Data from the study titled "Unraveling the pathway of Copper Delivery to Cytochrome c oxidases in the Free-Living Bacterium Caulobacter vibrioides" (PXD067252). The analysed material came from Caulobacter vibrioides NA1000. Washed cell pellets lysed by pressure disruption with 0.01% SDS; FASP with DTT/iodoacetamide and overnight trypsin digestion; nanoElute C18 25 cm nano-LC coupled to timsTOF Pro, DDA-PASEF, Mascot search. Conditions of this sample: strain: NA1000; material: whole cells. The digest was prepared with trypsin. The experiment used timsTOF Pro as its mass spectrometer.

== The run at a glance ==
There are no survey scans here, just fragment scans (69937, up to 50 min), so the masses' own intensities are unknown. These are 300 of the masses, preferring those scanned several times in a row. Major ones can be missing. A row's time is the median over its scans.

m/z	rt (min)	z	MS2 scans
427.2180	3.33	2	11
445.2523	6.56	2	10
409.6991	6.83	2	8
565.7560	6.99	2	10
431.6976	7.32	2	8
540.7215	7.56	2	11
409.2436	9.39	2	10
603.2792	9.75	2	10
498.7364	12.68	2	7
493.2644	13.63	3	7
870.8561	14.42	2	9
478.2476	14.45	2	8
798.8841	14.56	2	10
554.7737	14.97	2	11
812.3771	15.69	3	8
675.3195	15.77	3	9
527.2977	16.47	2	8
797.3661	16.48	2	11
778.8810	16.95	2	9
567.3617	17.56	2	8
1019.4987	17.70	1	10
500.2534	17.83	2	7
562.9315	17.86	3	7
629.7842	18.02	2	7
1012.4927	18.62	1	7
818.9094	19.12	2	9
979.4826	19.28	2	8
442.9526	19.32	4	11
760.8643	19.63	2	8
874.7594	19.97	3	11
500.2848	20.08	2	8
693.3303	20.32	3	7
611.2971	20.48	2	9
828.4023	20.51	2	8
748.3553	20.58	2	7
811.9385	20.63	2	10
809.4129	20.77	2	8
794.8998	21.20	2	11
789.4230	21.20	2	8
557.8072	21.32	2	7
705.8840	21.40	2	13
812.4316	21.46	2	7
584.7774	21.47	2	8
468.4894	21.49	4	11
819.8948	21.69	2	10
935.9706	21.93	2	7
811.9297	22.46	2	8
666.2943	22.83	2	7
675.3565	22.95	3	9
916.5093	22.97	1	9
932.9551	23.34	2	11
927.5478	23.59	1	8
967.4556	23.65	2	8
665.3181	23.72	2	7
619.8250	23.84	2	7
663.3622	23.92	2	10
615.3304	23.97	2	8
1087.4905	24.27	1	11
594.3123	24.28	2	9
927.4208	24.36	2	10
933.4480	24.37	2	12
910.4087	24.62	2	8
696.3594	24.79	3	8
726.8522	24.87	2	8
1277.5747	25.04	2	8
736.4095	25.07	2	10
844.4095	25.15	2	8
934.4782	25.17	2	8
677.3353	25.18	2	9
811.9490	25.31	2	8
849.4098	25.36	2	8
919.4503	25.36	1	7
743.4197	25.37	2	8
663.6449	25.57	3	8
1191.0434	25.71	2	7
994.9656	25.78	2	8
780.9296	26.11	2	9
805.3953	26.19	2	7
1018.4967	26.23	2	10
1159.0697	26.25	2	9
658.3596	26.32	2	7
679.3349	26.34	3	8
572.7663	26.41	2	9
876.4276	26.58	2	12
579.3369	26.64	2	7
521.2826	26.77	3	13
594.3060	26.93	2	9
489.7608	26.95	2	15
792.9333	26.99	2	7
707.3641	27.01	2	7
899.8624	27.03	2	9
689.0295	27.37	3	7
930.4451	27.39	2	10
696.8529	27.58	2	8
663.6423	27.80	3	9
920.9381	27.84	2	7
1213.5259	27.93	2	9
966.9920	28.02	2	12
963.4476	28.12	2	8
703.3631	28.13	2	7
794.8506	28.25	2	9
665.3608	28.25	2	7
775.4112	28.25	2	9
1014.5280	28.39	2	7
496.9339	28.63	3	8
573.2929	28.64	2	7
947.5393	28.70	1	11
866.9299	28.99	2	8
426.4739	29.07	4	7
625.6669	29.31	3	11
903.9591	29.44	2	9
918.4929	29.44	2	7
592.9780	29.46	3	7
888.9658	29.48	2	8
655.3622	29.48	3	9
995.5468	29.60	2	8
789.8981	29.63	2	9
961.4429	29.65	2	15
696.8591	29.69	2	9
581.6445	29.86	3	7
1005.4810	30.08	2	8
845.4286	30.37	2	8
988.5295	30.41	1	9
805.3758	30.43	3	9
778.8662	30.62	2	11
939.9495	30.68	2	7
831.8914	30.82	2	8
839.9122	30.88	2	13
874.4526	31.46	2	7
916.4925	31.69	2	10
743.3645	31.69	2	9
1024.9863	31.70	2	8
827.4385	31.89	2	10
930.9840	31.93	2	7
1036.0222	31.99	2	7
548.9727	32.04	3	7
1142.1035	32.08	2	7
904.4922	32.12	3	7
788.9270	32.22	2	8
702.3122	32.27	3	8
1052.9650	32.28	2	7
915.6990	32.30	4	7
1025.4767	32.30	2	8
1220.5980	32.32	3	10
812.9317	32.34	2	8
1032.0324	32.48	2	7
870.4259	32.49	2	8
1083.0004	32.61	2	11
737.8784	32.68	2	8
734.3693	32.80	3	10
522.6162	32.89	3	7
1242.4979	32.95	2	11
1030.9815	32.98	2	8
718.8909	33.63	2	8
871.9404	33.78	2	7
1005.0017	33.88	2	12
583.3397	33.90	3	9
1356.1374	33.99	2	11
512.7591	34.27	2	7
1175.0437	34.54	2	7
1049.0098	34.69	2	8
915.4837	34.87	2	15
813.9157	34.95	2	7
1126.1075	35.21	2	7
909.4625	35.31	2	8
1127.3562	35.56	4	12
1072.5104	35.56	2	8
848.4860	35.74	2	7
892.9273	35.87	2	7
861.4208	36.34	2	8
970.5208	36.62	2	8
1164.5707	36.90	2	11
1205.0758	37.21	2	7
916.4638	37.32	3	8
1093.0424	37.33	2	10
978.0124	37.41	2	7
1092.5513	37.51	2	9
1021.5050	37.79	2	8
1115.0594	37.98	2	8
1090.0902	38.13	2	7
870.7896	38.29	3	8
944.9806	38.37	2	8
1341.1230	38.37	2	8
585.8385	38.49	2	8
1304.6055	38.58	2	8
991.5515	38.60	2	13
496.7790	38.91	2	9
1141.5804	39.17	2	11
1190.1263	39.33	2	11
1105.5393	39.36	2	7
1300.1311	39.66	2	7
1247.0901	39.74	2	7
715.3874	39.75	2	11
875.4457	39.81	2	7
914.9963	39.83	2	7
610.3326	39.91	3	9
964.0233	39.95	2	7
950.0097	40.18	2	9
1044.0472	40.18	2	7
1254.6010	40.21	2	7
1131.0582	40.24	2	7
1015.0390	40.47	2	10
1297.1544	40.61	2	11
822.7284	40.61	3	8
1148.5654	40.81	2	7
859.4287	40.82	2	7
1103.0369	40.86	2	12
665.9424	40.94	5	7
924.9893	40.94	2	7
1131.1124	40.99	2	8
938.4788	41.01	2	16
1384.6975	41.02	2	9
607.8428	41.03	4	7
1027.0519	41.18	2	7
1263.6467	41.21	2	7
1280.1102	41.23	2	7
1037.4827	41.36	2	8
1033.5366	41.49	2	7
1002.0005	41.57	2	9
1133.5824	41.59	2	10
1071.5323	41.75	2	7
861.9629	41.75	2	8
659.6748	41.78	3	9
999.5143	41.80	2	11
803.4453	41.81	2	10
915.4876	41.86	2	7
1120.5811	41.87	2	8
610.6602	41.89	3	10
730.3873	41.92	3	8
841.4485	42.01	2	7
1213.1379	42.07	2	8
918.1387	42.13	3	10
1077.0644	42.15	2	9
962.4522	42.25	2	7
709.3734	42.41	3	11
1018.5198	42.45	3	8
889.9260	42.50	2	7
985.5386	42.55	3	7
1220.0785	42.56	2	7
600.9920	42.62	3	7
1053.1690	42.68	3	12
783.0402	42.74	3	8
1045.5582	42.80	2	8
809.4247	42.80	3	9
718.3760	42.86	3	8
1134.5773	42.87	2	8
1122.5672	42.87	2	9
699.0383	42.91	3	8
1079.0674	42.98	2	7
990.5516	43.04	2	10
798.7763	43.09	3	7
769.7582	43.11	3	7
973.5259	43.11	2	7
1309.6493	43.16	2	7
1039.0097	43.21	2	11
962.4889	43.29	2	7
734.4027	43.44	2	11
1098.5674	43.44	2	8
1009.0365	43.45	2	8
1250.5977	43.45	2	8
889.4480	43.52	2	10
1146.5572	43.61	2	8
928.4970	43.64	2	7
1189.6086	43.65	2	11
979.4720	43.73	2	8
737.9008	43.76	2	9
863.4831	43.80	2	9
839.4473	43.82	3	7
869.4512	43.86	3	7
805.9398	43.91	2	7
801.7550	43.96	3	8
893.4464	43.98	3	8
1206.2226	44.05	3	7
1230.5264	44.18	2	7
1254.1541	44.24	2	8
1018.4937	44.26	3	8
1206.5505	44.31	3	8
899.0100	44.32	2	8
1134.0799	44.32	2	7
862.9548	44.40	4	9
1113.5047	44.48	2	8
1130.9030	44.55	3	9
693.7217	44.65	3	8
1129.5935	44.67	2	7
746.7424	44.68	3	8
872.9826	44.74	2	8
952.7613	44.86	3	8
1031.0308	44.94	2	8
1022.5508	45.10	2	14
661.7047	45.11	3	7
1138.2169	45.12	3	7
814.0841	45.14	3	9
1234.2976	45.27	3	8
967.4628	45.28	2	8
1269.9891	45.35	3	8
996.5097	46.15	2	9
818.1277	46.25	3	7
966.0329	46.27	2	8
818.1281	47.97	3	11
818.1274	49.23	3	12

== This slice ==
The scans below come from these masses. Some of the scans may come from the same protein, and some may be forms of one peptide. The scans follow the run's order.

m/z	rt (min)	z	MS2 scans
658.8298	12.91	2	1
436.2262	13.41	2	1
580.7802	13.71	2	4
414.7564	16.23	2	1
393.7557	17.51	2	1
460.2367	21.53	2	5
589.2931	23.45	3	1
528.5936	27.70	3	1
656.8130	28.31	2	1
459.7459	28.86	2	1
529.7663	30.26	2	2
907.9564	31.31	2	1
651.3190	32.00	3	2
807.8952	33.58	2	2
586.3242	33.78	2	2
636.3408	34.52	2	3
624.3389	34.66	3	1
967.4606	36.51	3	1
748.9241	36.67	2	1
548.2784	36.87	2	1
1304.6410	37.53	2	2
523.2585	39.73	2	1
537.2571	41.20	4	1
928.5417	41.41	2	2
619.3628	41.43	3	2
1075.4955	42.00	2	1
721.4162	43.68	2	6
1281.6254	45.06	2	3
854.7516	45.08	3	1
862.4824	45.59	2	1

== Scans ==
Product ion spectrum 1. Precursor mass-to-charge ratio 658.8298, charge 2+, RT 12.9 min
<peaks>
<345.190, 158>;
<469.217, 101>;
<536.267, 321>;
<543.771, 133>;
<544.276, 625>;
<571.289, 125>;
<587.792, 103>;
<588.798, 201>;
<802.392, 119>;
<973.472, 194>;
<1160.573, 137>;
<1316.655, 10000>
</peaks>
Best candidate: AASPATESEAARR (0.90)
Protein: GntR-family transcriptional regulator (CCNA_00824, A0A0H3C5M5)
Peak assignments: precursor at 1316.655; y10++ at 544.276; y9-NH3 at 973.472; y6++ at 345.190; y11++ at 587.792

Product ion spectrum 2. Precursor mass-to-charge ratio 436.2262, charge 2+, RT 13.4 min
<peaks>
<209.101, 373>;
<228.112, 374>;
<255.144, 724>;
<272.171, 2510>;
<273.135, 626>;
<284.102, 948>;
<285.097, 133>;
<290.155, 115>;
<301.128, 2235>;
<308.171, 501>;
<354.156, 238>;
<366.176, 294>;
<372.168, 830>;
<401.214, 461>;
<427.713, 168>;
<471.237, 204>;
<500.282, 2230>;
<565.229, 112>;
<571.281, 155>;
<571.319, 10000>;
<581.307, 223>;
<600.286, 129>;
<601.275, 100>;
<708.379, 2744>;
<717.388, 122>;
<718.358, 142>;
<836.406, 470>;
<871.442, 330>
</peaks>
Best candidate: YHAVEPR (0.99)
Protein: S-adenosylmethionine-dependent methyltransferase (CCNA_00065, A0A0H3C5V4)
Peak assignments: y5 at 571.319; y6 at 708.379; y2 at 272.171; b2 at 301.128; y4 at 500.282; b3 at 372.168; y2-NH3 at 255.144; a2 at 273.135; int(HAV) at 308.171; y3 at 401.214; int(HA) at 209.101; precursor at 871.442; b3-H2O at 354.156; b4 at 471.237; precursor-NH3++ at 427.713; b5 at 600.286

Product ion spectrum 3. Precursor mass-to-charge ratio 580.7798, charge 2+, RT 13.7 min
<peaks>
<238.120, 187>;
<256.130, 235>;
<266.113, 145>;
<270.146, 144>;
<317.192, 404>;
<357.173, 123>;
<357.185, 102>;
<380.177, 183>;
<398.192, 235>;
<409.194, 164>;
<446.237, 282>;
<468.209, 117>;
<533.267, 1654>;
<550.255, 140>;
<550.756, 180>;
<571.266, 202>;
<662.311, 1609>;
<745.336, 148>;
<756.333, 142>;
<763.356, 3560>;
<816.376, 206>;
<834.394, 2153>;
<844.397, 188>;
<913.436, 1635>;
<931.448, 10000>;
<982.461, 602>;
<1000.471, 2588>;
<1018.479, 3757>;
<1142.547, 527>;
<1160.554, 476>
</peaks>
Best candidate: AASPATESEAAR (0.99)
Protein: GntR-family transcriptional regulator (CCNA_00824, A0A0H3C5M5)
Peak assignments: y9 at 931.448; y10 at 1018.479; y7 at 763.356; y10-H2O at 1000.471; y8 at 834.394; y5 at 533.267; y9-H2O at 913.436; y6 at 662.311; precursor at 1160.554; y3 at 317.192; y4 at 446.237; int(ASP) at 256.130; int(ASP-H2O) at 238.120; int(PAT) at 270.146

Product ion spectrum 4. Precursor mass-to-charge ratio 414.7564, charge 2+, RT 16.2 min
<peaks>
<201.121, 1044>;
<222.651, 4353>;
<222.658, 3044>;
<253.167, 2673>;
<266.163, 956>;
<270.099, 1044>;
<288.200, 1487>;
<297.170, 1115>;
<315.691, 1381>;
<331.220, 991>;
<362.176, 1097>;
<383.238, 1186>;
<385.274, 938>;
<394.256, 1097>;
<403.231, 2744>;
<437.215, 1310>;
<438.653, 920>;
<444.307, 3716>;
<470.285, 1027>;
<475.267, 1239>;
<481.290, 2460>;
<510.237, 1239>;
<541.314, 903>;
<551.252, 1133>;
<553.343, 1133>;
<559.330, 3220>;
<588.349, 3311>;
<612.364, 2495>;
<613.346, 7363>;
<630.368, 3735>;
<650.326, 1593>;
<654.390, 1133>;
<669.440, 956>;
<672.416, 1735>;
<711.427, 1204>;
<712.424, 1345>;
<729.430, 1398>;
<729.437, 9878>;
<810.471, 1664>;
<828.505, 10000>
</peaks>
Best candidate: VVADLRR (0.95)
Protein: Multidrug/protein/lipid ABC transporter family, ATP-binding and permease protein (CCNA_03383, A0A0H3CD50)
Peak assignments: precursor at 828.505; y6 at 729.437; y5-NH3 at 613.346; y5 at 630.368; y3 at 444.307; y4 at 559.330; y5-H2O at 612.364; y5++ at 315.691; y6-H2O at 711.427; b6 at 654.390; y2 at 331.220; y4-H2O at 541.314

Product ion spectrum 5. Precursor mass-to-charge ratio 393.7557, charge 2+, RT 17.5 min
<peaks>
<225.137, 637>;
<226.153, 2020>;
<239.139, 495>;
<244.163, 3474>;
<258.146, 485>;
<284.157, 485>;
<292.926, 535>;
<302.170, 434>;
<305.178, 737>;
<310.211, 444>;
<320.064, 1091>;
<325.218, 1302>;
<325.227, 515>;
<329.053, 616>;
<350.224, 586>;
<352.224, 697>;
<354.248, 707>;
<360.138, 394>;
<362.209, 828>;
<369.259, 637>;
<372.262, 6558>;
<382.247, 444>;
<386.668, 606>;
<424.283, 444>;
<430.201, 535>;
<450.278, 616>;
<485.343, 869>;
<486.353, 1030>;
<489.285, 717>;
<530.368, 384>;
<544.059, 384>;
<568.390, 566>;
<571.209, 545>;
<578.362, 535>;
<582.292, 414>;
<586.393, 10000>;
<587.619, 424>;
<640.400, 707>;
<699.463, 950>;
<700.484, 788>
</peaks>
Best candidate: SITLKPK (0.99)
Protein: RiboL-PSP-HEPN domain-containing protein (CCNA_01785, A0A0H3C941)
Peak assignments: y5 at 586.393; y3 at 372.262; y2 at 244.163; y2-H2O at 226.153; y6 at 699.463; y4 at 485.343; y3-H2O at 354.248; b6 at 640.400; y5-H2O at 568.390; b3-H2O at 284.157; b3 at 302.170

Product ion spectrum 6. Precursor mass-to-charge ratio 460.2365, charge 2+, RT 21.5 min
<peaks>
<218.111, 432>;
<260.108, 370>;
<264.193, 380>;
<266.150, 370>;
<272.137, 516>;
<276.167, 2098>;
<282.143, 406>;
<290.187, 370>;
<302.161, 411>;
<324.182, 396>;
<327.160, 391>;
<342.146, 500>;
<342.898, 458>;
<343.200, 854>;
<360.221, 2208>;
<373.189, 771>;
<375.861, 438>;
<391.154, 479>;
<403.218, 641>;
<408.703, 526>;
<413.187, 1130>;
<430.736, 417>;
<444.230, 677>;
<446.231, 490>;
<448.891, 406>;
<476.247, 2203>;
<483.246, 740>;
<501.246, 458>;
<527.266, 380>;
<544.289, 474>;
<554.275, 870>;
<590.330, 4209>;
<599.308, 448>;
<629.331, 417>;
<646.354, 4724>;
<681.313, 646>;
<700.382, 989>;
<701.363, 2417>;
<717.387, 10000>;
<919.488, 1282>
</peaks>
Best candidate: AMAGLAETR (0.99)
Protein: N-formimino-L-glutamate deiminase (CCNA_01012, A0A0H3C6Y1)
Peak assignments: y7 at 717.387; y6 at 646.354; y4 at 476.247; y2 at 276.167; int(MAGL) at 373.189; b5 at 444.230; y6-NH3 at 629.331; int(MAG) at 260.108

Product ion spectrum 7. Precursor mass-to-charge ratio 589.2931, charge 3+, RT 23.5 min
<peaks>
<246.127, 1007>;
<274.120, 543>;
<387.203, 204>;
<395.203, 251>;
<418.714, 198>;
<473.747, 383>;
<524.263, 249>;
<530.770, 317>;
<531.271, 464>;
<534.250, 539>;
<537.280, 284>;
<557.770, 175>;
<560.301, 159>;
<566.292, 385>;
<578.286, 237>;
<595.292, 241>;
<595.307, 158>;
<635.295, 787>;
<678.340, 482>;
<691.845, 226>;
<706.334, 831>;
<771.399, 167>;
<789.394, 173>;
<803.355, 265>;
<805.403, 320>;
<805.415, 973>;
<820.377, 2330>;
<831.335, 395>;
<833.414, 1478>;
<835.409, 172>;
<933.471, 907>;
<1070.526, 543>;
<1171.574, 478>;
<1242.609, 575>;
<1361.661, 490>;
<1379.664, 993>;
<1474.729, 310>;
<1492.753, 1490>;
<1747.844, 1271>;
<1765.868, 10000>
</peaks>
Best candidate: C[Carbamidomethyl]LIHATHINATETER (0.99)
Protein: N-formimino-L-glutamate deiminase (CCNA_01012, A0A0H3C6Y1)
Peak assignments: precursor at 1765.868; y7 at 820.377; y13 at 1492.753; b7 at 833.414; a2 at 246.127; y12 at 1379.664; a7 at 805.415; y8 at 933.471; y6 at 706.334; y5 at 635.295; y11 at 1242.609; b2 at 274.120; y9 at 1070.526; y4 at 534.250; b12 at 1361.661; b6-H2O at 678.340; y10 at 1171.574; b10++ at 566.292; b8++ at 473.747; b9++ at 530.770; y13-H2O at 1474.729; y7-NH3 at 803.355; b4 at 524.263; b3 at 387.203; b10-NH3++ at 557.770; b5 at 595.307

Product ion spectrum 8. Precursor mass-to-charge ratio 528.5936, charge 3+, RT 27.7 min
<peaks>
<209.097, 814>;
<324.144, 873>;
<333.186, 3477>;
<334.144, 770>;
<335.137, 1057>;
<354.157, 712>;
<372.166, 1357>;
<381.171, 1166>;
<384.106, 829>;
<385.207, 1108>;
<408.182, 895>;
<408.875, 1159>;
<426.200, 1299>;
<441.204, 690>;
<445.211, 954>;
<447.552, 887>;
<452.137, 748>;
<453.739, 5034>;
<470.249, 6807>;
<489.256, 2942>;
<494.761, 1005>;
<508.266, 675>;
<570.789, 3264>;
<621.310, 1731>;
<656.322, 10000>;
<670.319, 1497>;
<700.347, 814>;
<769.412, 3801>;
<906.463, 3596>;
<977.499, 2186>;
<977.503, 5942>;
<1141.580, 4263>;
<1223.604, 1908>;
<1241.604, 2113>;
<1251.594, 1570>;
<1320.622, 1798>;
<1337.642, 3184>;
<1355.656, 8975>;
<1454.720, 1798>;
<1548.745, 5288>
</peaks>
Best candidate: EVNTYAHLWHASR (0.99)
Protein: RiboL-PSP-HEPN domain-containing protein (CCNA_01785, A0A0H3C941)
Peak assignments: y5 at 656.322; y11 at 1355.656; y4 at 470.249; y8 at 977.503; y7++ at 453.739; y6 at 769.412; y7 at 906.463; y3 at 333.186; y9++ at 570.789; y11-H2O at 1337.642; y8++ at 489.256; y10 at 1241.604; y10-H2O at 1223.604; y12 at 1454.720; y10++ at 621.310; b10 at 1251.594; int(YAH) at 372.166; b4-H2O at 426.200; y6++ at 385.207; b7++ at 408.182; int(WH) at 324.144; int(AHLW) at 508.266

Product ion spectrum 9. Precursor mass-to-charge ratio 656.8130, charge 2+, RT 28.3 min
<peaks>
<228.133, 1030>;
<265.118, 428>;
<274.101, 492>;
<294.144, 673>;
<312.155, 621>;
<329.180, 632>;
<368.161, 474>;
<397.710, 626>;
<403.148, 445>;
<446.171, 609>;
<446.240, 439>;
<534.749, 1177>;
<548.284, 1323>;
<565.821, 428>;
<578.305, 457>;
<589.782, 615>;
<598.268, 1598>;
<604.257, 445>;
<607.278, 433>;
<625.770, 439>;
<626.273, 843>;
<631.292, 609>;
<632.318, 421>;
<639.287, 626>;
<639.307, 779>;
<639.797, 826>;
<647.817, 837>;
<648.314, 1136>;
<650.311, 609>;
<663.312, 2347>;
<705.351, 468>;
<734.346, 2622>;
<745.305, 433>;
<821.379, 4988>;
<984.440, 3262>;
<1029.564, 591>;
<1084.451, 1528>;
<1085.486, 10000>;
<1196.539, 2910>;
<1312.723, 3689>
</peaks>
Best candidate: VQTYSADEMIR (0.99)
Protein: Cell envelope integrity protein EipA (eipA, A0A0H3C6G3)
Peak assignments: y9 at 1085.486; y7 at 821.379; y8 at 984.440; y6 at 734.346; y5 at 663.312; y10-H2O++ at 598.268; y4 at 548.284; b2 at 228.133; b3 at 329.180; b3-NH3 at 312.155; b6 at 650.311; int(SAD) at 274.101; y10++ at 607.278; int(TY) at 265.118

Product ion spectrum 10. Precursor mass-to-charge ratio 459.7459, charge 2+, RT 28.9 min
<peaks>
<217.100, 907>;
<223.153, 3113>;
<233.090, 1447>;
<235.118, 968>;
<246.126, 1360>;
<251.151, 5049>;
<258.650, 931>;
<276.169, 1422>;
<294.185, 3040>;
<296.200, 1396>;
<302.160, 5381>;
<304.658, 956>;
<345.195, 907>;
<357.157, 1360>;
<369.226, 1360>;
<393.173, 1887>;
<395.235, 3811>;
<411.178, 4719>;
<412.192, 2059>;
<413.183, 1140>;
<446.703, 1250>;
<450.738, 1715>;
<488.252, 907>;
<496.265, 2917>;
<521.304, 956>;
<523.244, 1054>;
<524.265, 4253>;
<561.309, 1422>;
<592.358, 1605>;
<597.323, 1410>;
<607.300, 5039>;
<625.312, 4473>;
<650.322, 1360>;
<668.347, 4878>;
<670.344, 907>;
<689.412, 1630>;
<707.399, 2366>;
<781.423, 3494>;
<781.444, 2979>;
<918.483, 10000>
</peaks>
Best candidate: HLC[Carbamidomethyl]LTFK (0.99)
Protein: RiboL-PSP-HEPN domain-containing protein (CCNA_01785, A0A0H3C941)
Peak assignments: precursor at 918.483; b2 at 251.151; b5-H2O at 607.300; y5 at 668.347; b3 at 411.178; b5 at 625.312; b4 at 524.265; y3 at 395.235; y6 at 781.423; a2 at 223.153; y2 at 294.185; b3-H2O at 393.173; precursor-H2O++ at 450.738; y2-H2O at 276.169; y5-H2O at 650.322; int(LC[Carbamidomethyl]LT) at 488.252

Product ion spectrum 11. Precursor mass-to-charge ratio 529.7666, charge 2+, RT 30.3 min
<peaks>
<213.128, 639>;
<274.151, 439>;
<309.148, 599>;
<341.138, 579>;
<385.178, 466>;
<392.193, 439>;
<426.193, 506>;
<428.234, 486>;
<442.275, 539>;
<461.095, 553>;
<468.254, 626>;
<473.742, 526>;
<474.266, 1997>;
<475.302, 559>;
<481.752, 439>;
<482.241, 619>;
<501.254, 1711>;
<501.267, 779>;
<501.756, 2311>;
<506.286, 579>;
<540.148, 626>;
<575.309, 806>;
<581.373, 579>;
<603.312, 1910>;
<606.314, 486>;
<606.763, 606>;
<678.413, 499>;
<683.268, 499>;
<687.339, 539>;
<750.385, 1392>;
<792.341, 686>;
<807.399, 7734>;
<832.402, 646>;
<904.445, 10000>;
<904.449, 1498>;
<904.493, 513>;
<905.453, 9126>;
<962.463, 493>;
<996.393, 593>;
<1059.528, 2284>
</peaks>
Best candidate: GPPGFEGLER (0.99)
Protein: YicC-family protein (CCNA_01752, A0A0H3C858)
Peak assignments: y7 at 807.399; y4 at 474.266; y5 at 603.312; y9++ at 501.254; y8 at 904.449; y6 at 750.385

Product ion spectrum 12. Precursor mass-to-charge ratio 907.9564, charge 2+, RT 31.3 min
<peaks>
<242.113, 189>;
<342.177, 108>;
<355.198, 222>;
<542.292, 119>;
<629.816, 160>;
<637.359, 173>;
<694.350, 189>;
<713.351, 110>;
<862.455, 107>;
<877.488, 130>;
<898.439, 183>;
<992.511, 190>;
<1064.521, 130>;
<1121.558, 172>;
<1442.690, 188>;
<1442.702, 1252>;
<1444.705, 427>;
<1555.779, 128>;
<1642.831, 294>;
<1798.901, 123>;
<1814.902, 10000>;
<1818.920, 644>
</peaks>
Best candidate: TASIPSHEDVYNAIAAR (0.90)
Protein: GntR-family transcriptional regulator (CCNA_00824, A0A0H3C5M5)
Peak assignments: precursor at 1814.902; y13 at 1442.702; y15 at 1642.831; b4-H2O at 355.198; y9 at 992.511; b7 at 694.350; b3-H2O at 242.113; y10 at 1121.558; y11++ at 629.816; y8 at 877.488; y14 at 1555.779; y13-NH3++ at 713.351

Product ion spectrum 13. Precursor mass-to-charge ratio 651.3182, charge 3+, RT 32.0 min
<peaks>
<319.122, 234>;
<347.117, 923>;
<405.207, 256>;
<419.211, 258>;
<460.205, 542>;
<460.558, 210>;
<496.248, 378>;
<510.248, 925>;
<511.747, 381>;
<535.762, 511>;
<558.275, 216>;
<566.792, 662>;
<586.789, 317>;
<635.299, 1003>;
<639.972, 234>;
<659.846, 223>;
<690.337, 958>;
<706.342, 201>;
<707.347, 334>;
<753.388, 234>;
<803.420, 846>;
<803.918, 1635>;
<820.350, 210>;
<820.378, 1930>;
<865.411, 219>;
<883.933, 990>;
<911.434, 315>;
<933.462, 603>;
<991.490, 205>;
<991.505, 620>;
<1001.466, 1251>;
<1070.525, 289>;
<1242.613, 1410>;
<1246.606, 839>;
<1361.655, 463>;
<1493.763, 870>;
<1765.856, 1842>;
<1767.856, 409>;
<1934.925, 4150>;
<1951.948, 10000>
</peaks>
Against scan 7, this peptide measures about 186.08 Da heavier. Recurring here: that scan's y5, y6, y7, y8, y9 and y11. Shifted by that mass, divided by the ion's charge: that scan's b2 to 460.205 (b3 here), b8++ to 566.792 (b9++ here).
Best candidate: WC[Carbamidomethyl]LIHATHINATETER (0.99)
Protein: N-formimino-L-glutamate deiminase (CCNA_01012, A0A0H3C6Y1)
Peak assignments: precursor at 1951.948; y7 at 820.378; y15 at 1765.856; y14++ 13C at 803.918; y11 at 1242.613; b8-H2O at 1001.466; y5 at 635.299; y12++ at 690.337; b8++ at 510.248; b2 at 347.117; y14++ at 803.420; b10 at 1246.606; b9++ at 566.792; y8 at 933.462; b3 at 460.205; y9++ at 535.762; y12-H2O at 1361.655; y9 at 1070.525; y3 at 405.207; a2 at 319.122; y6 at 706.342

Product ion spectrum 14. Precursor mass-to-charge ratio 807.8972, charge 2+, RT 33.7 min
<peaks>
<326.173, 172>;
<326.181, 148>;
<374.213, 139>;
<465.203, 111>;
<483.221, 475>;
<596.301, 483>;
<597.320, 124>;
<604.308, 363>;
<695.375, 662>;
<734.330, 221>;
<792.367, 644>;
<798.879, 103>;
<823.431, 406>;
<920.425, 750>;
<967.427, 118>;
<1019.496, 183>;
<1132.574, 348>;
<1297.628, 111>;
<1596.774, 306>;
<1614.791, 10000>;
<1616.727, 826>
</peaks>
Best candidate: PGAGAELVQGMTEAGAR (0.90)
Protein: Multidrug/protein/lipid ABC transporter family, ATP-binding and permease protein (CCNA_03383, A0A0H3CD50)
Peak assignments: precursor at 1614.791; y9 at 920.425; b8 at 695.375; y8 at 792.367; b7 at 596.301; b6 at 483.221; b9 at 823.431; y6 at 604.308; y11 at 1132.574; y10 at 1019.496; y4 at 374.213; b6-H2O at 465.203

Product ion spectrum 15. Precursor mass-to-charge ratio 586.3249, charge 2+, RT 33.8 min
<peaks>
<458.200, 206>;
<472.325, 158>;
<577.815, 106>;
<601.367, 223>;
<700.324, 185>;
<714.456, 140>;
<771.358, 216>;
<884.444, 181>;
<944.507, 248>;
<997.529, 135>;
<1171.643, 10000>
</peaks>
Best candidate: ARDDLEAILR (0.99)
Protein: RiboL-PSP-HEPN domain-containing protein (CCNA_01785, A0A0H3C941)
Peak assignments: precursor at 1171.643; y8 at 944.507; y5 at 601.367; b7 at 771.358; b4 at 458.200; b6 at 700.324; b8 at 884.444; y4 at 472.325; y6 at 714.456; b9 at 997.529; precursor-NH3++ at 577.815

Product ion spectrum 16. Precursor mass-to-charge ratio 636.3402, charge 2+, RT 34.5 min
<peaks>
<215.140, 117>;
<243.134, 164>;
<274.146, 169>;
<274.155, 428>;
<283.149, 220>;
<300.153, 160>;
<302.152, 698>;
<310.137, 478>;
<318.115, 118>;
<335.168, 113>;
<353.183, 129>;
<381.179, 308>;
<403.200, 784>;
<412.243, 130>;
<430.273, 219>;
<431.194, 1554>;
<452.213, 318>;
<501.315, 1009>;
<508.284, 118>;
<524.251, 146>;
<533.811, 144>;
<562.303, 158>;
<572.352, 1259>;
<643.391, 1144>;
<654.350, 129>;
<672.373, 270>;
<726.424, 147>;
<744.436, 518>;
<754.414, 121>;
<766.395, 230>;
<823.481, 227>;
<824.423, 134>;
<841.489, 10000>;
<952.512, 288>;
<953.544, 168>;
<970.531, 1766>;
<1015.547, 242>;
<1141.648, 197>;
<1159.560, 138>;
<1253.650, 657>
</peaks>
Best candidate: MGIEPTAAALAAR (0.99)
Protein: GntR-family transcriptional regulator (CCNA_00824, A0A0H3C5M5)
Peak assignments: y9 at 841.489; y10 at 970.531; b4 at 431.194; y6 at 572.352; y7 at 643.391; y5 at 501.315; a4 at 403.200; b3 at 302.152; y8 at 744.436; a3 at 274.155; y10-H2O at 952.512; y9-H2O at 823.481; y4 at 430.273; int(IE) at 243.134; int(GIE) at 300.153; y8-H2O at 726.424; y9-H2O++ at 412.243; int(IE-CO) at 215.140

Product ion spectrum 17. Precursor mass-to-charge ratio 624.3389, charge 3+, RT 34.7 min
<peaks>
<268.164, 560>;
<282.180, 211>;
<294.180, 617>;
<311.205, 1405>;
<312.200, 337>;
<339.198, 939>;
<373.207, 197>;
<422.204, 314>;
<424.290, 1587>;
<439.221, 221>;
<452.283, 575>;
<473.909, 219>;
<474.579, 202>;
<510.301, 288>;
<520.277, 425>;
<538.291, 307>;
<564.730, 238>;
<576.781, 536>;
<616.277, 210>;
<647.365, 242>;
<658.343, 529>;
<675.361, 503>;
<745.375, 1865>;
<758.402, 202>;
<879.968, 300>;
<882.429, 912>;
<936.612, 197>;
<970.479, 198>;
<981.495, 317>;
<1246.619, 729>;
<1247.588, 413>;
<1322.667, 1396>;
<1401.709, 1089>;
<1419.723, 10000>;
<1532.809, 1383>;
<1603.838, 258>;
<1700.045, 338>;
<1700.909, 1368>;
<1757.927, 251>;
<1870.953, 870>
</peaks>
Best candidate: LGPALPGLGNVHSHAFQR (0.99)
Protein: N-formimino-L-glutamate deiminase (CCNA_01012, A0A0H3C6Y1)
Peak assignments: y13 at 1419.723; y6 at 745.375; a5 at 424.290; a4 at 311.205; y12 at 1322.667; y14 at 1532.809; y16 at 1700.909; y13-H2O at 1401.709; b4 at 339.198; y7 at 882.429; b5 at 452.283; b3 at 268.164; y10++ at 576.781; y5 at 658.343; y8 at 981.495; y15 at 1603.838; y17 at 1757.927; int(PAL) at 282.180; y14-NH3++ at 758.402

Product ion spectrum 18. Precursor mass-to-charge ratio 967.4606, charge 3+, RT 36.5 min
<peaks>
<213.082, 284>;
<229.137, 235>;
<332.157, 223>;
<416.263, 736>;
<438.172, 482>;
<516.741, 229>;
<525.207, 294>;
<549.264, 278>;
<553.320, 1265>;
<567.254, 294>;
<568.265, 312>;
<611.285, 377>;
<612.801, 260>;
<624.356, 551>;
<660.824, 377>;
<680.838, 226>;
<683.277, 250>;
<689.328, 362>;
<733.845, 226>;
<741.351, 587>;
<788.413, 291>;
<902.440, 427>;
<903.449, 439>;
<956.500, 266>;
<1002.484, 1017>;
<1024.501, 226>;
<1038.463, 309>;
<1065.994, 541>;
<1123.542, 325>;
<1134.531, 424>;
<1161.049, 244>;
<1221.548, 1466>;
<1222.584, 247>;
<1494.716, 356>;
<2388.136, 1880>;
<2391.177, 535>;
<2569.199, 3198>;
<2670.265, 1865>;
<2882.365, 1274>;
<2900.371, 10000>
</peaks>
Best candidate: VMTPDLIGHDGASSAAGVSMTDYAHQIR (0.90)
Protein: Esterase lipase family protein (CCNA_03555, A0A0H3CDN8)
Peak assignments: precursor at 2900.371; y25 at 2569.199; y26 at 2670.265; y10 at 1221.548; y4 at 553.320; y3 at 416.263; y5 at 624.356; y21++ at 1065.994; y7 13C at 903.449; y7 at 902.440; y9 at 1134.531; y10++ at 611.285; y11++ at 660.824; y12++ at 689.328; b3 at 332.157

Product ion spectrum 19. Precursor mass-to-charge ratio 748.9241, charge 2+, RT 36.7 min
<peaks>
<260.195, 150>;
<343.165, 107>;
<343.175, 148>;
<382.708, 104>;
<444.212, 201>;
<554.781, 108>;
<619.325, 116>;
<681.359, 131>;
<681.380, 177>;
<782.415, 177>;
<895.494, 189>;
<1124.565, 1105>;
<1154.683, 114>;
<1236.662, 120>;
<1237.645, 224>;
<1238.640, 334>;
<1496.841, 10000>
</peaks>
Best candidate: GERPLQTINDLIK (0.99)
Protein: RiboL-PSP-HEPN domain-containing protein (CCNA_01785, A0A0H3C941)
Peak assignments: precursor at 1496.841; b10 at 1124.565; b11 13C at 1238.640; b11 at 1237.645; b8 at 895.494; b7 at 782.415; y2 at 260.195; b3 at 343.175; b6 at 681.359; b11++ at 619.325; y10 at 1154.683; b7-H2O++ at 382.708

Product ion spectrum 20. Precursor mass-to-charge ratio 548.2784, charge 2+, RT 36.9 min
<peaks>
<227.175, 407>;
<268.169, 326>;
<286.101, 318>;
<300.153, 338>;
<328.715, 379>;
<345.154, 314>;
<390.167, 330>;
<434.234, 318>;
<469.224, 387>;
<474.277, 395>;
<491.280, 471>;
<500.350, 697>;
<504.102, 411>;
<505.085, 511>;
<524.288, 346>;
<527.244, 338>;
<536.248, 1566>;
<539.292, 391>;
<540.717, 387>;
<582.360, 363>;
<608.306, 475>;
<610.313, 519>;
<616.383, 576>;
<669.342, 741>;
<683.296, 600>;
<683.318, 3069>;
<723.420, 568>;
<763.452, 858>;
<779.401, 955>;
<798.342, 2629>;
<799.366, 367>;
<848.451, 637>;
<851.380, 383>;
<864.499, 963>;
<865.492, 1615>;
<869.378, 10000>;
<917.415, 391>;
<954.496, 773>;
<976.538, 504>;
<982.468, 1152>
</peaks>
Best candidate: LLADFTEMR (0.99)
Protein: GntR-family transcriptional regulator (CCNA_00824, A0A0H3C5M5)
Peak assignments: y7 at 869.378; y5 at 683.318; y6 at 798.342; y4 at 536.248; y8 at 982.468; b2 at 227.175; y7-H2O at 851.380; int(LAD) at 300.153

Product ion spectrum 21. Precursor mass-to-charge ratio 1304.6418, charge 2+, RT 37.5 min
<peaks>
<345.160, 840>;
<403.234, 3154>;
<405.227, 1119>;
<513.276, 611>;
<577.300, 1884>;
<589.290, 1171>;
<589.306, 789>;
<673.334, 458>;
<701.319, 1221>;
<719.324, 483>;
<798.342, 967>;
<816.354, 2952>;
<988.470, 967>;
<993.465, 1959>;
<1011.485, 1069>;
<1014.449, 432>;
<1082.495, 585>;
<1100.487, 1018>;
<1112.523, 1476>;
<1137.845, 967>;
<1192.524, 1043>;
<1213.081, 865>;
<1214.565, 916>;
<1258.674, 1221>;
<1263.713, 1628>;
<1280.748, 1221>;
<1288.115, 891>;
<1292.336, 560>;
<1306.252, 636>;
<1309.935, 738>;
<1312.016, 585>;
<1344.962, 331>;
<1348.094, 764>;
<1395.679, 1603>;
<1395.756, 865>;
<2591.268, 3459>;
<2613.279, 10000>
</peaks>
Best candidate: IAEAC[Carbamidomethyl]GVDGLNLPTHAGLTEADIDR (0.90)
Protein: GDP-perosamine synthase (per, Q9A9H3)
Peak assignments: y3 at 403.234; b8 at 816.354; y13 at 1395.679; y21++ at 1112.523; b7 at 701.319; y5 at 589.290; b11 at 1100.487; b8-H2O at 798.342; b11-H2O at 1082.495; a7 at 673.334

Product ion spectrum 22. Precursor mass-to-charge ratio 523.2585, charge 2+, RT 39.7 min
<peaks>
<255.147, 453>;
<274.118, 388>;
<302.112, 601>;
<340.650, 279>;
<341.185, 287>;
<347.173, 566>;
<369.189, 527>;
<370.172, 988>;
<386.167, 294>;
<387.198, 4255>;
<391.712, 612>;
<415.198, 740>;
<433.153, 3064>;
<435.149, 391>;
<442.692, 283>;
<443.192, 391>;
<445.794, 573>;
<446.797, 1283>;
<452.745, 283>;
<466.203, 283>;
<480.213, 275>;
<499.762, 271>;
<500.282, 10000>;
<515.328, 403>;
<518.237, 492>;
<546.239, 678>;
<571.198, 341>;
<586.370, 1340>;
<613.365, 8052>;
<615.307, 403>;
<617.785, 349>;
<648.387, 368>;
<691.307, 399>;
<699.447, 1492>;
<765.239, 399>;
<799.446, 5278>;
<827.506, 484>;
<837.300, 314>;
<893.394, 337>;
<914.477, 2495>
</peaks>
Best candidate: MDWLLPDR (0.99)
Protein: S-adenosylmethionine-dependent methyltransferase (CCNA_00065, A0A0H3C5V4)
Peak assignments: y4 at 500.282; y5 at 613.365; y6 at 799.446; y3 at 387.198; b3 at 433.153; y7 at 914.477; y3-NH3 at 370.172; int(DWL) at 415.198; b4 at 546.239; y6-NH3++ at 391.712; int(DW) at 302.112; y3-H2O at 369.189; int(DW-CO) at 274.118

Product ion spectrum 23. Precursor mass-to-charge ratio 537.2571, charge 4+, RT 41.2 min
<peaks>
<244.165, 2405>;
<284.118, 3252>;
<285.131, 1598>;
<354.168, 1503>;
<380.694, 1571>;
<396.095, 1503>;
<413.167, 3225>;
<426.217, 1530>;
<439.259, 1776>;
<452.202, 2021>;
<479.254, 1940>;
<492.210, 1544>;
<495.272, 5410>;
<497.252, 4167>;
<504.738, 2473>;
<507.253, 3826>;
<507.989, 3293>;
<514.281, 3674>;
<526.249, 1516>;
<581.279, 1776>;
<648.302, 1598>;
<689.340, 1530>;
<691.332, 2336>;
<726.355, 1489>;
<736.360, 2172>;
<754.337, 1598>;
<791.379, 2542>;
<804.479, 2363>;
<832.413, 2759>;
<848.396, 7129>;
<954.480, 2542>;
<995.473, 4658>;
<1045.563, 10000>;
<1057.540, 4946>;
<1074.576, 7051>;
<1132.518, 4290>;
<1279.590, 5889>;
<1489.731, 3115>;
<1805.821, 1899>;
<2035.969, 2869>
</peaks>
Best candidate: LPEGEMPLFHFGFHTSGSR (0.99)
Protein: RiboL-PSP-HEPN domain-containing protein (CCNA_01785, A0A0H3C941)
Peak assignments: y8 at 848.396; y11 at 1279.590; int(PLFH) at 495.272; y9 at 995.473; y10 at 1132.518; y13+++ at 497.252; y5 at 507.253; int(PEGE) at 413.167; y13 at 1489.731; y7 at 791.379; y13-H2O++ at 736.360; b7 at 754.337; b5 at 526.249

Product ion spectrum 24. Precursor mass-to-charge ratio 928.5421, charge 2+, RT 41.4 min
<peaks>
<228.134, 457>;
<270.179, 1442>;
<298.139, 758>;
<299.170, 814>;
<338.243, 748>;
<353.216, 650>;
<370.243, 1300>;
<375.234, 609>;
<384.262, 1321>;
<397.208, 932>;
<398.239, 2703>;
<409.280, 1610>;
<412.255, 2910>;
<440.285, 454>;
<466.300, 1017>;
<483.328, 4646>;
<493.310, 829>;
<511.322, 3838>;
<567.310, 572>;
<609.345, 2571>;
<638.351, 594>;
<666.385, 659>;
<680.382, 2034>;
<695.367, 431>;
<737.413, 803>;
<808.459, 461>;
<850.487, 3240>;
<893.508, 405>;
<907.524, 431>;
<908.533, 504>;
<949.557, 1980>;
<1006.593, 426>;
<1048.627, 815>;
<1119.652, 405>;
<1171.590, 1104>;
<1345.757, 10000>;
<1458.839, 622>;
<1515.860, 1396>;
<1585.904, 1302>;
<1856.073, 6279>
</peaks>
Best candidate: GIVAGLPEAVVGIAPHSLR (0.99)
Protein: N-formimino-L-glutamate deiminase (CCNA_01012, A0A0H3C6Y1)
Peak assignments: y13 at 1345.757; precursor at 1856.073; a6 at 483.328; b6 at 511.322; y8 at 850.487; b5 at 398.239; y5 at 609.345; y6 at 680.382; y9 at 949.557; b3 at 270.179; y15 at 1515.860; a5 at 370.243; int(GLPE) at 397.208; b6-H2O at 493.310; y10 at 1048.627; b8 at 737.413; int(PEA) at 298.139; y14 at 1458.839; y3 at 375.234; b9 at 808.459; int(VAG) at 228.134; b10 at 907.524; b11 at 1006.593; y11 at 1119.652

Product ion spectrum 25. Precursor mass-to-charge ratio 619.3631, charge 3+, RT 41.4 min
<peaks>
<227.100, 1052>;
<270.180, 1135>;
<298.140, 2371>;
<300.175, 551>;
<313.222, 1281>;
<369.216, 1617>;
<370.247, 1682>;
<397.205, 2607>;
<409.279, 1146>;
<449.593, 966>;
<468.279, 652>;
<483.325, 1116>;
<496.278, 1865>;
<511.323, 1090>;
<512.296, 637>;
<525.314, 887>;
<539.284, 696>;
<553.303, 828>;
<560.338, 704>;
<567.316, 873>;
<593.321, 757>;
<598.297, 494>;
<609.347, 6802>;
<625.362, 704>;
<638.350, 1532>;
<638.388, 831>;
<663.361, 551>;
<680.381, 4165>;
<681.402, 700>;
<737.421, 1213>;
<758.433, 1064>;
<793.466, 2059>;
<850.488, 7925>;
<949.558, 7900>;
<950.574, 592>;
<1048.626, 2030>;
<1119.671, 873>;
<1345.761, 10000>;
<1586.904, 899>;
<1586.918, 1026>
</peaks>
The same neutral mass as scan 24, in a different charge state and at about the same time. The peaks in common include scan 24's b8, y5, y6, y8, y9, y10, y11 and y13.
Best candidate: GIVAGLPEAVVGIAPHSLR (0.99)
Protein: N-formimino-L-glutamate deiminase (CCNA_01012, A0A0H3C6Y1)
Peak assignments: y13 at 1345.761; y8 at 850.488; y9 at 949.558; y5 at 609.347; y6 at 680.381; int(GLPE) at 397.205; int(PEA) at 298.140; y7 at 793.466; y10 at 1048.626; int(PEAVV) at 496.278; b8 at 737.421; b3 at 270.180; a6 at 483.325; b6 at 511.323; y15++ at 758.433; y16 at 1586.904; y11 at 1119.671; y11++ at 560.338; y4 at 512.296; y6-NH3 at 663.361

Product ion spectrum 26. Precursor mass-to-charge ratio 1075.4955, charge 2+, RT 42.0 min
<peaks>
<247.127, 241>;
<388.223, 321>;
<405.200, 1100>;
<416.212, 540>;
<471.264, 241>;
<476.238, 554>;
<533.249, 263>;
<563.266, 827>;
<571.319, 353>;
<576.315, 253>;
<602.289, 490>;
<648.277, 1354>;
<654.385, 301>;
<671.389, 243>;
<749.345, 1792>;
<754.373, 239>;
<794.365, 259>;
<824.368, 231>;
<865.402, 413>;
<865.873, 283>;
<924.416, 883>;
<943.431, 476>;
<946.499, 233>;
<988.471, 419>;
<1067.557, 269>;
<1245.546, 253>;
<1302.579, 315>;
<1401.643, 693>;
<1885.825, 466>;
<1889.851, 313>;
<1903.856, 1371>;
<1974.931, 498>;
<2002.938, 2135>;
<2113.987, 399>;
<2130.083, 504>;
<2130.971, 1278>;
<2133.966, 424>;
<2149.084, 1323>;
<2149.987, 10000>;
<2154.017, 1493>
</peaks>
Best candidate: FHFTDPSGNELGVWSATGVE (0.99)
Protein: SOS-regulated glyoxalase family protein (mmcA, A0A0H3CDK1)
Peak assignments: precursor at 2149.987; b19 at 2002.938; y7 at 749.345; b18 at 1903.856; b5 at 648.277; y4 at 405.200; y6 at 563.266; b13 at 1401.643; y5 at 476.238; a19 at 1974.931; b18-H2O++ at 943.431; b12 at 1302.579; b4 at 533.249; b14++ at 794.365; b11 at 1245.546; y2 at 247.127

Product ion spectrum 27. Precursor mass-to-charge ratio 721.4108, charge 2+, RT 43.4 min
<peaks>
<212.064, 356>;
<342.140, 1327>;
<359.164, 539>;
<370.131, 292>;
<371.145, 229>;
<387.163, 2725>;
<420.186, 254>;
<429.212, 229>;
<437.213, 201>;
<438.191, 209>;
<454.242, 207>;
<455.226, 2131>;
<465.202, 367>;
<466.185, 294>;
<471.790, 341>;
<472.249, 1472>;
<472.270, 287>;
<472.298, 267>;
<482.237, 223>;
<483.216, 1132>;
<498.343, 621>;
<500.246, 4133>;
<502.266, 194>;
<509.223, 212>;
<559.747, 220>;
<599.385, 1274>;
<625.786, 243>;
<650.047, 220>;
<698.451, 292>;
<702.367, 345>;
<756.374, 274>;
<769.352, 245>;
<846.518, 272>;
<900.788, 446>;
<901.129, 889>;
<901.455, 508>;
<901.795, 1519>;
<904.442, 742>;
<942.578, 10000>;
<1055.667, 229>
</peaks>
Best candidate: ASNNIPFVTPLLR (0.90)
Protein: S-adenosylmethionine-dependent methyltransferase (CCNA_00065, A0A0H3C5V4)
Peak assignments: y8 at 942.578; b5 at 500.246; b4 at 387.163; a5 at 472.249; y5 at 599.385; b5-NH3 at 483.216; y4 at 498.343; y8++ at 471.790; b4-NH3 at 370.131; y6 at 698.451; int(SNNI) at 429.212; y9 at 1055.667; b5-H2O at 482.237

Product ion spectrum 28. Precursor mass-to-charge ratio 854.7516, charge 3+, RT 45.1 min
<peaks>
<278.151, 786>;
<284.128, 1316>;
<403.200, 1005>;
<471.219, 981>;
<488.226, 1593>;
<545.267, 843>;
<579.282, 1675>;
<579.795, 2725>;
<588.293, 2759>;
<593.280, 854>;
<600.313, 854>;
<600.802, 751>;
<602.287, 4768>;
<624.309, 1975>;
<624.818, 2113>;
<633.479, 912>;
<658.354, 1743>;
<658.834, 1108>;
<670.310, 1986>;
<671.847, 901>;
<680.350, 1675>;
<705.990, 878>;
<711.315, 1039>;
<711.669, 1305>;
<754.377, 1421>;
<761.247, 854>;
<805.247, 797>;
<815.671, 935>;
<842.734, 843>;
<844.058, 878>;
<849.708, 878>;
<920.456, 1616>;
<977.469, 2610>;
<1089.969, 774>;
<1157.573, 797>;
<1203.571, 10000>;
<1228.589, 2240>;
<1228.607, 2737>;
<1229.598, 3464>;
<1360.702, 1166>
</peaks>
Best candidate: AAADAAQATGFLSALPEGFDTPVGER (0.90)
Protein: Multidrug/protein/lipid ABC transporter family, ATP-binding and permease protein (CCNA_03383, A0A0H3CD50)
Peak assignments: y11 at 1203.571; y11++ at 602.287; b14-NH3 at 1229.598; y9 at 977.469; b14-H2O at 1228.589; b8 at 670.310; y6 at 658.354; y8 at 920.456; y12++ at 658.834; b6 at 471.219; y11-H2O++ at 593.280; b13-H2O at 1157.573

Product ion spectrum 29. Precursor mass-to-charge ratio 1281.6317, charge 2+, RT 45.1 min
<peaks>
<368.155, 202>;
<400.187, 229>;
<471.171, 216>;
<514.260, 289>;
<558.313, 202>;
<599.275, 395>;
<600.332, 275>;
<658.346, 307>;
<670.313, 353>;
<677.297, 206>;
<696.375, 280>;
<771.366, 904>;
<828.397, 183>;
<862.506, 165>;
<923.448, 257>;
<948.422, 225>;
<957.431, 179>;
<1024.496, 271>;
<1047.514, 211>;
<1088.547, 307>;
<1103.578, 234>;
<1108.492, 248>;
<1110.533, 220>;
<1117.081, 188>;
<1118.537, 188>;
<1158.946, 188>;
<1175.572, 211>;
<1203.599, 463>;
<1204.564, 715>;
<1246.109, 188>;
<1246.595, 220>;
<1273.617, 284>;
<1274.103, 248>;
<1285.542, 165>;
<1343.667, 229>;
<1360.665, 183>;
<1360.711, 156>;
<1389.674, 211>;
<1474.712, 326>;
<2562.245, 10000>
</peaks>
Best candidate: AAADAAQATGFLSALPEGFDTPVGER (0.90)
Protein: Multidrug/protein/lipid ABC transporter family, ATP-binding and permease protein (CCNA_03383, A0A0H3CD50)
Peak assignments: precursor at 2562.245; b9 at 771.366; b7 at 599.275; b8 at 670.313; y14 at 1474.712; y6 at 658.346; b12 at 1088.547; b5 at 400.187; b14 at 1246.595; b13 at 1175.572; y25++ at 1246.109; b10 at 828.397; b11-H2O at 957.431

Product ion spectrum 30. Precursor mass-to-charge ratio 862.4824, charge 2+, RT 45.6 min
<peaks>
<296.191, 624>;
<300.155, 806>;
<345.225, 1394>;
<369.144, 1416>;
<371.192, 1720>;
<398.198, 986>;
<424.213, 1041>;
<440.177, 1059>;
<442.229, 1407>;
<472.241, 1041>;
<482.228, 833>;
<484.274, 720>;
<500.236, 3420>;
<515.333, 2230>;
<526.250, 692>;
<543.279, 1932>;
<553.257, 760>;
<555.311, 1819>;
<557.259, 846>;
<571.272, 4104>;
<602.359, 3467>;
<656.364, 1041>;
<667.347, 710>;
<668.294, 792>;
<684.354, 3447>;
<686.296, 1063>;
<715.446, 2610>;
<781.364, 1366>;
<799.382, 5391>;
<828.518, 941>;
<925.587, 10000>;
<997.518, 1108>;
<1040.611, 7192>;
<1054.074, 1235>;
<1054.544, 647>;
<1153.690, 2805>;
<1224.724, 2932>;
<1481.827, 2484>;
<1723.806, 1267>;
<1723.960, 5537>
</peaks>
Best candidate: LEEGAALDPILSGLVAR (0.99)
Protein: YicC-family protein (CCNA_01752, A0A0H3C858)
Peak assignments: y9 at 925.587; y10 at 1040.611; precursor at 1723.960; b8 at 799.382; b6 at 571.272; y6 at 602.359; b7 at 684.354; b5 at 500.236; y12 at 1224.724; y11 at 1153.690; y7 at 715.446; y15 at 1481.827; y5 at 515.333; a6 at 543.279; int(AALD) at 371.192; y3 at 345.225; b8-H2O at 781.364; a5 at 472.241; a7 at 656.364; y8 at 828.518; b5-H2O at 482.228; int(ALD) at 300.155; b6-H2O at 553.257

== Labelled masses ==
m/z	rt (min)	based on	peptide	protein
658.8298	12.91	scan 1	AASPATESEAARR	GntR-family transcriptional regulator (A0A0H3C5M5)
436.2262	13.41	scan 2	YHAVEPR	S-adenosylmethionine-dependent methyltransferase (A0A0H3C5V4)
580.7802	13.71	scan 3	AASPATESEAAR	GntR-family transcriptional regulator (A0A0H3C5M5)
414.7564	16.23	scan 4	VVADLRR	Multidrug/protein/lipid ABC transporter family, ATP-binding and permease protein (A0A0H3CD50)
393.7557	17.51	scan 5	SITLKPK	RiboL-PSP-HEPN domain-containing protein (A0A0H3C941)
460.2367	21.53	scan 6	AMAGLAETR	N-formimino-L-glutamate deiminase (A0A0H3C6Y1)
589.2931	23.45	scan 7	C[Carbamidomethyl]LIHATHINATETER	N-formimino-L-glutamate deiminase (A0A0H3C6Y1)
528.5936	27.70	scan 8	EVNTYAHLWHASR	RiboL-PSP-HEPN domain-containing protein (A0A0H3C941)
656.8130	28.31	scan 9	VQTYSADEMIR	eipA
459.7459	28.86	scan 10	HLC[Carbamidomethyl]LTFK	RiboL-PSP-HEPN domain-containing protein (A0A0H3C941)
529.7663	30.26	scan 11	GPPGFEGLER	YicC-family protein (A0A0H3C858)
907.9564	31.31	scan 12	TASIPSHEDVYNAIAAR	GntR-family transcriptional regulator (A0A0H3C5M5)
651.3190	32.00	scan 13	WC[Carbamidomethyl]LIHATHINATETER	N-formimino-L-glutamate deiminase (A0A0H3C6Y1)
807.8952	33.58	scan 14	PGAGAELVQGMTEAGAR	Multidrug/protein/lipid ABC transporter family, ATP-binding and permease protein (A0A0H3CD50)
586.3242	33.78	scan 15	ARDDLEAILR	RiboL-PSP-HEPN domain-containing protein (A0A0H3C941)
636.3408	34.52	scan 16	MGIEPTAAALAAR	GntR-family transcriptional regulator (A0A0H3C5M5)
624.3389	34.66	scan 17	LGPALPGLGNVHSHAFQR	N-formimino-L-glutamate deiminase (A0A0H3C6Y1)
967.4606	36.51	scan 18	VMTPDLIGHDGASSAAGVSMTDYAHQIR	Esterase lipase family protein (A0A0H3CDN8)
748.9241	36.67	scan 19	GERPLQTINDLIK	RiboL-PSP-HEPN domain-containing protein (A0A0H3C941)
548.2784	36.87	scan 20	LLADFTEMR	GntR-family transcriptional regulator (A0A0H3C5M5)
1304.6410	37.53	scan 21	IAEAC[Carbamidomethyl]GVDGLNLPTHAGLTEADIDR	per
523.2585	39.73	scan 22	MDWLLPDR	S-adenosylmethionine-dependent methyltransferase (A0A0H3C5V4)
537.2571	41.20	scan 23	LPEGEMPLFHFGFHTSGSR	RiboL-PSP-HEPN domain-containing protein (A0A0H3C941)
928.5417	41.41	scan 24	GIVAGLPEAVVGIAPHSLR	N-formimino-L-glutamate deiminase (A0A0H3C6Y1)
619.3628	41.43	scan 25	GIVAGLPEAVVGIAPHSLR	N-formimino-L-glutamate deiminase (A0A0H3C6Y1)
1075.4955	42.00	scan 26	FHFTDPSGNELGVWSATGVE	mmcA
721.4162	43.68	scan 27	ASNNIPFVTPLLR	S-adenosylmethionine-dependent methyltransferase (A0A0H3C5V4)
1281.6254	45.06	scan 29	AAADAAQATGFLSALPEGFDTPVGER	Multidrug/protein/lipid ABC transporter family, ATP-binding and permease protein (A0A0H3CD50)
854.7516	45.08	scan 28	AAADAAQATGFLSALPEGFDTPVGER	Multidrug/protein/lipid ABC transporter family, ATP-binding and permease protein (A0A0H3CD50)
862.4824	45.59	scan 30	LEEGAALDPILSGLVAR	YicC-family protein (A0A0H3C858)

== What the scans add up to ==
- Scans 1, 3, 12, 16 and 20: 5 peptides of GntR-family transcriptional regulator (CCNA_00824, A0A0H3C5M5). These scans cover residues 97-118, 190-206 and 228-240 of its 242 residues.
- Scans 2, 22 and 27: 3 peptides of S-adenosylmethionine-dependent methyltransferase (CCNA_00065, A0A0H3C5V4). These scans cover residues 68-80, 108-115 and 135-141 of its 257 residues.
- Scans 4, 14, 28 and 29: 3 peptides of Multidrug/protein/lipid ABC transporter family, ATP-binding and permease protein (CCNA_03383, A0A0H3CD50). These scans cover residues 16-32, 125-131 and 484-509 of its 617 residues.
- Scans 5, 8, 10, 15, 19 and 23: 6 peptides of RiboL-PSP-HEPN domain-containing protein (CCNA_01785, A0A0H3C941). These scans cover residues 18-30, 87-93, 100-112, 122-128, 164-173 and 179-197 of its 203 residues.
- Scans 6, 7, 13, 17, 24 and 25: 5 peptides of N-formimino-L-glutamate deiminase (CCNA_01012, A0A0H3C6Y1). These scans cover residues 53-79, 200-218 and 273-288 of its 459 residues.
- Scans 11 and 30: 2 peptides of YicC-family protein (CCNA_01752, A0A0H3C858). These scans cover residues 39-48 and 151-167 of its 293 residues.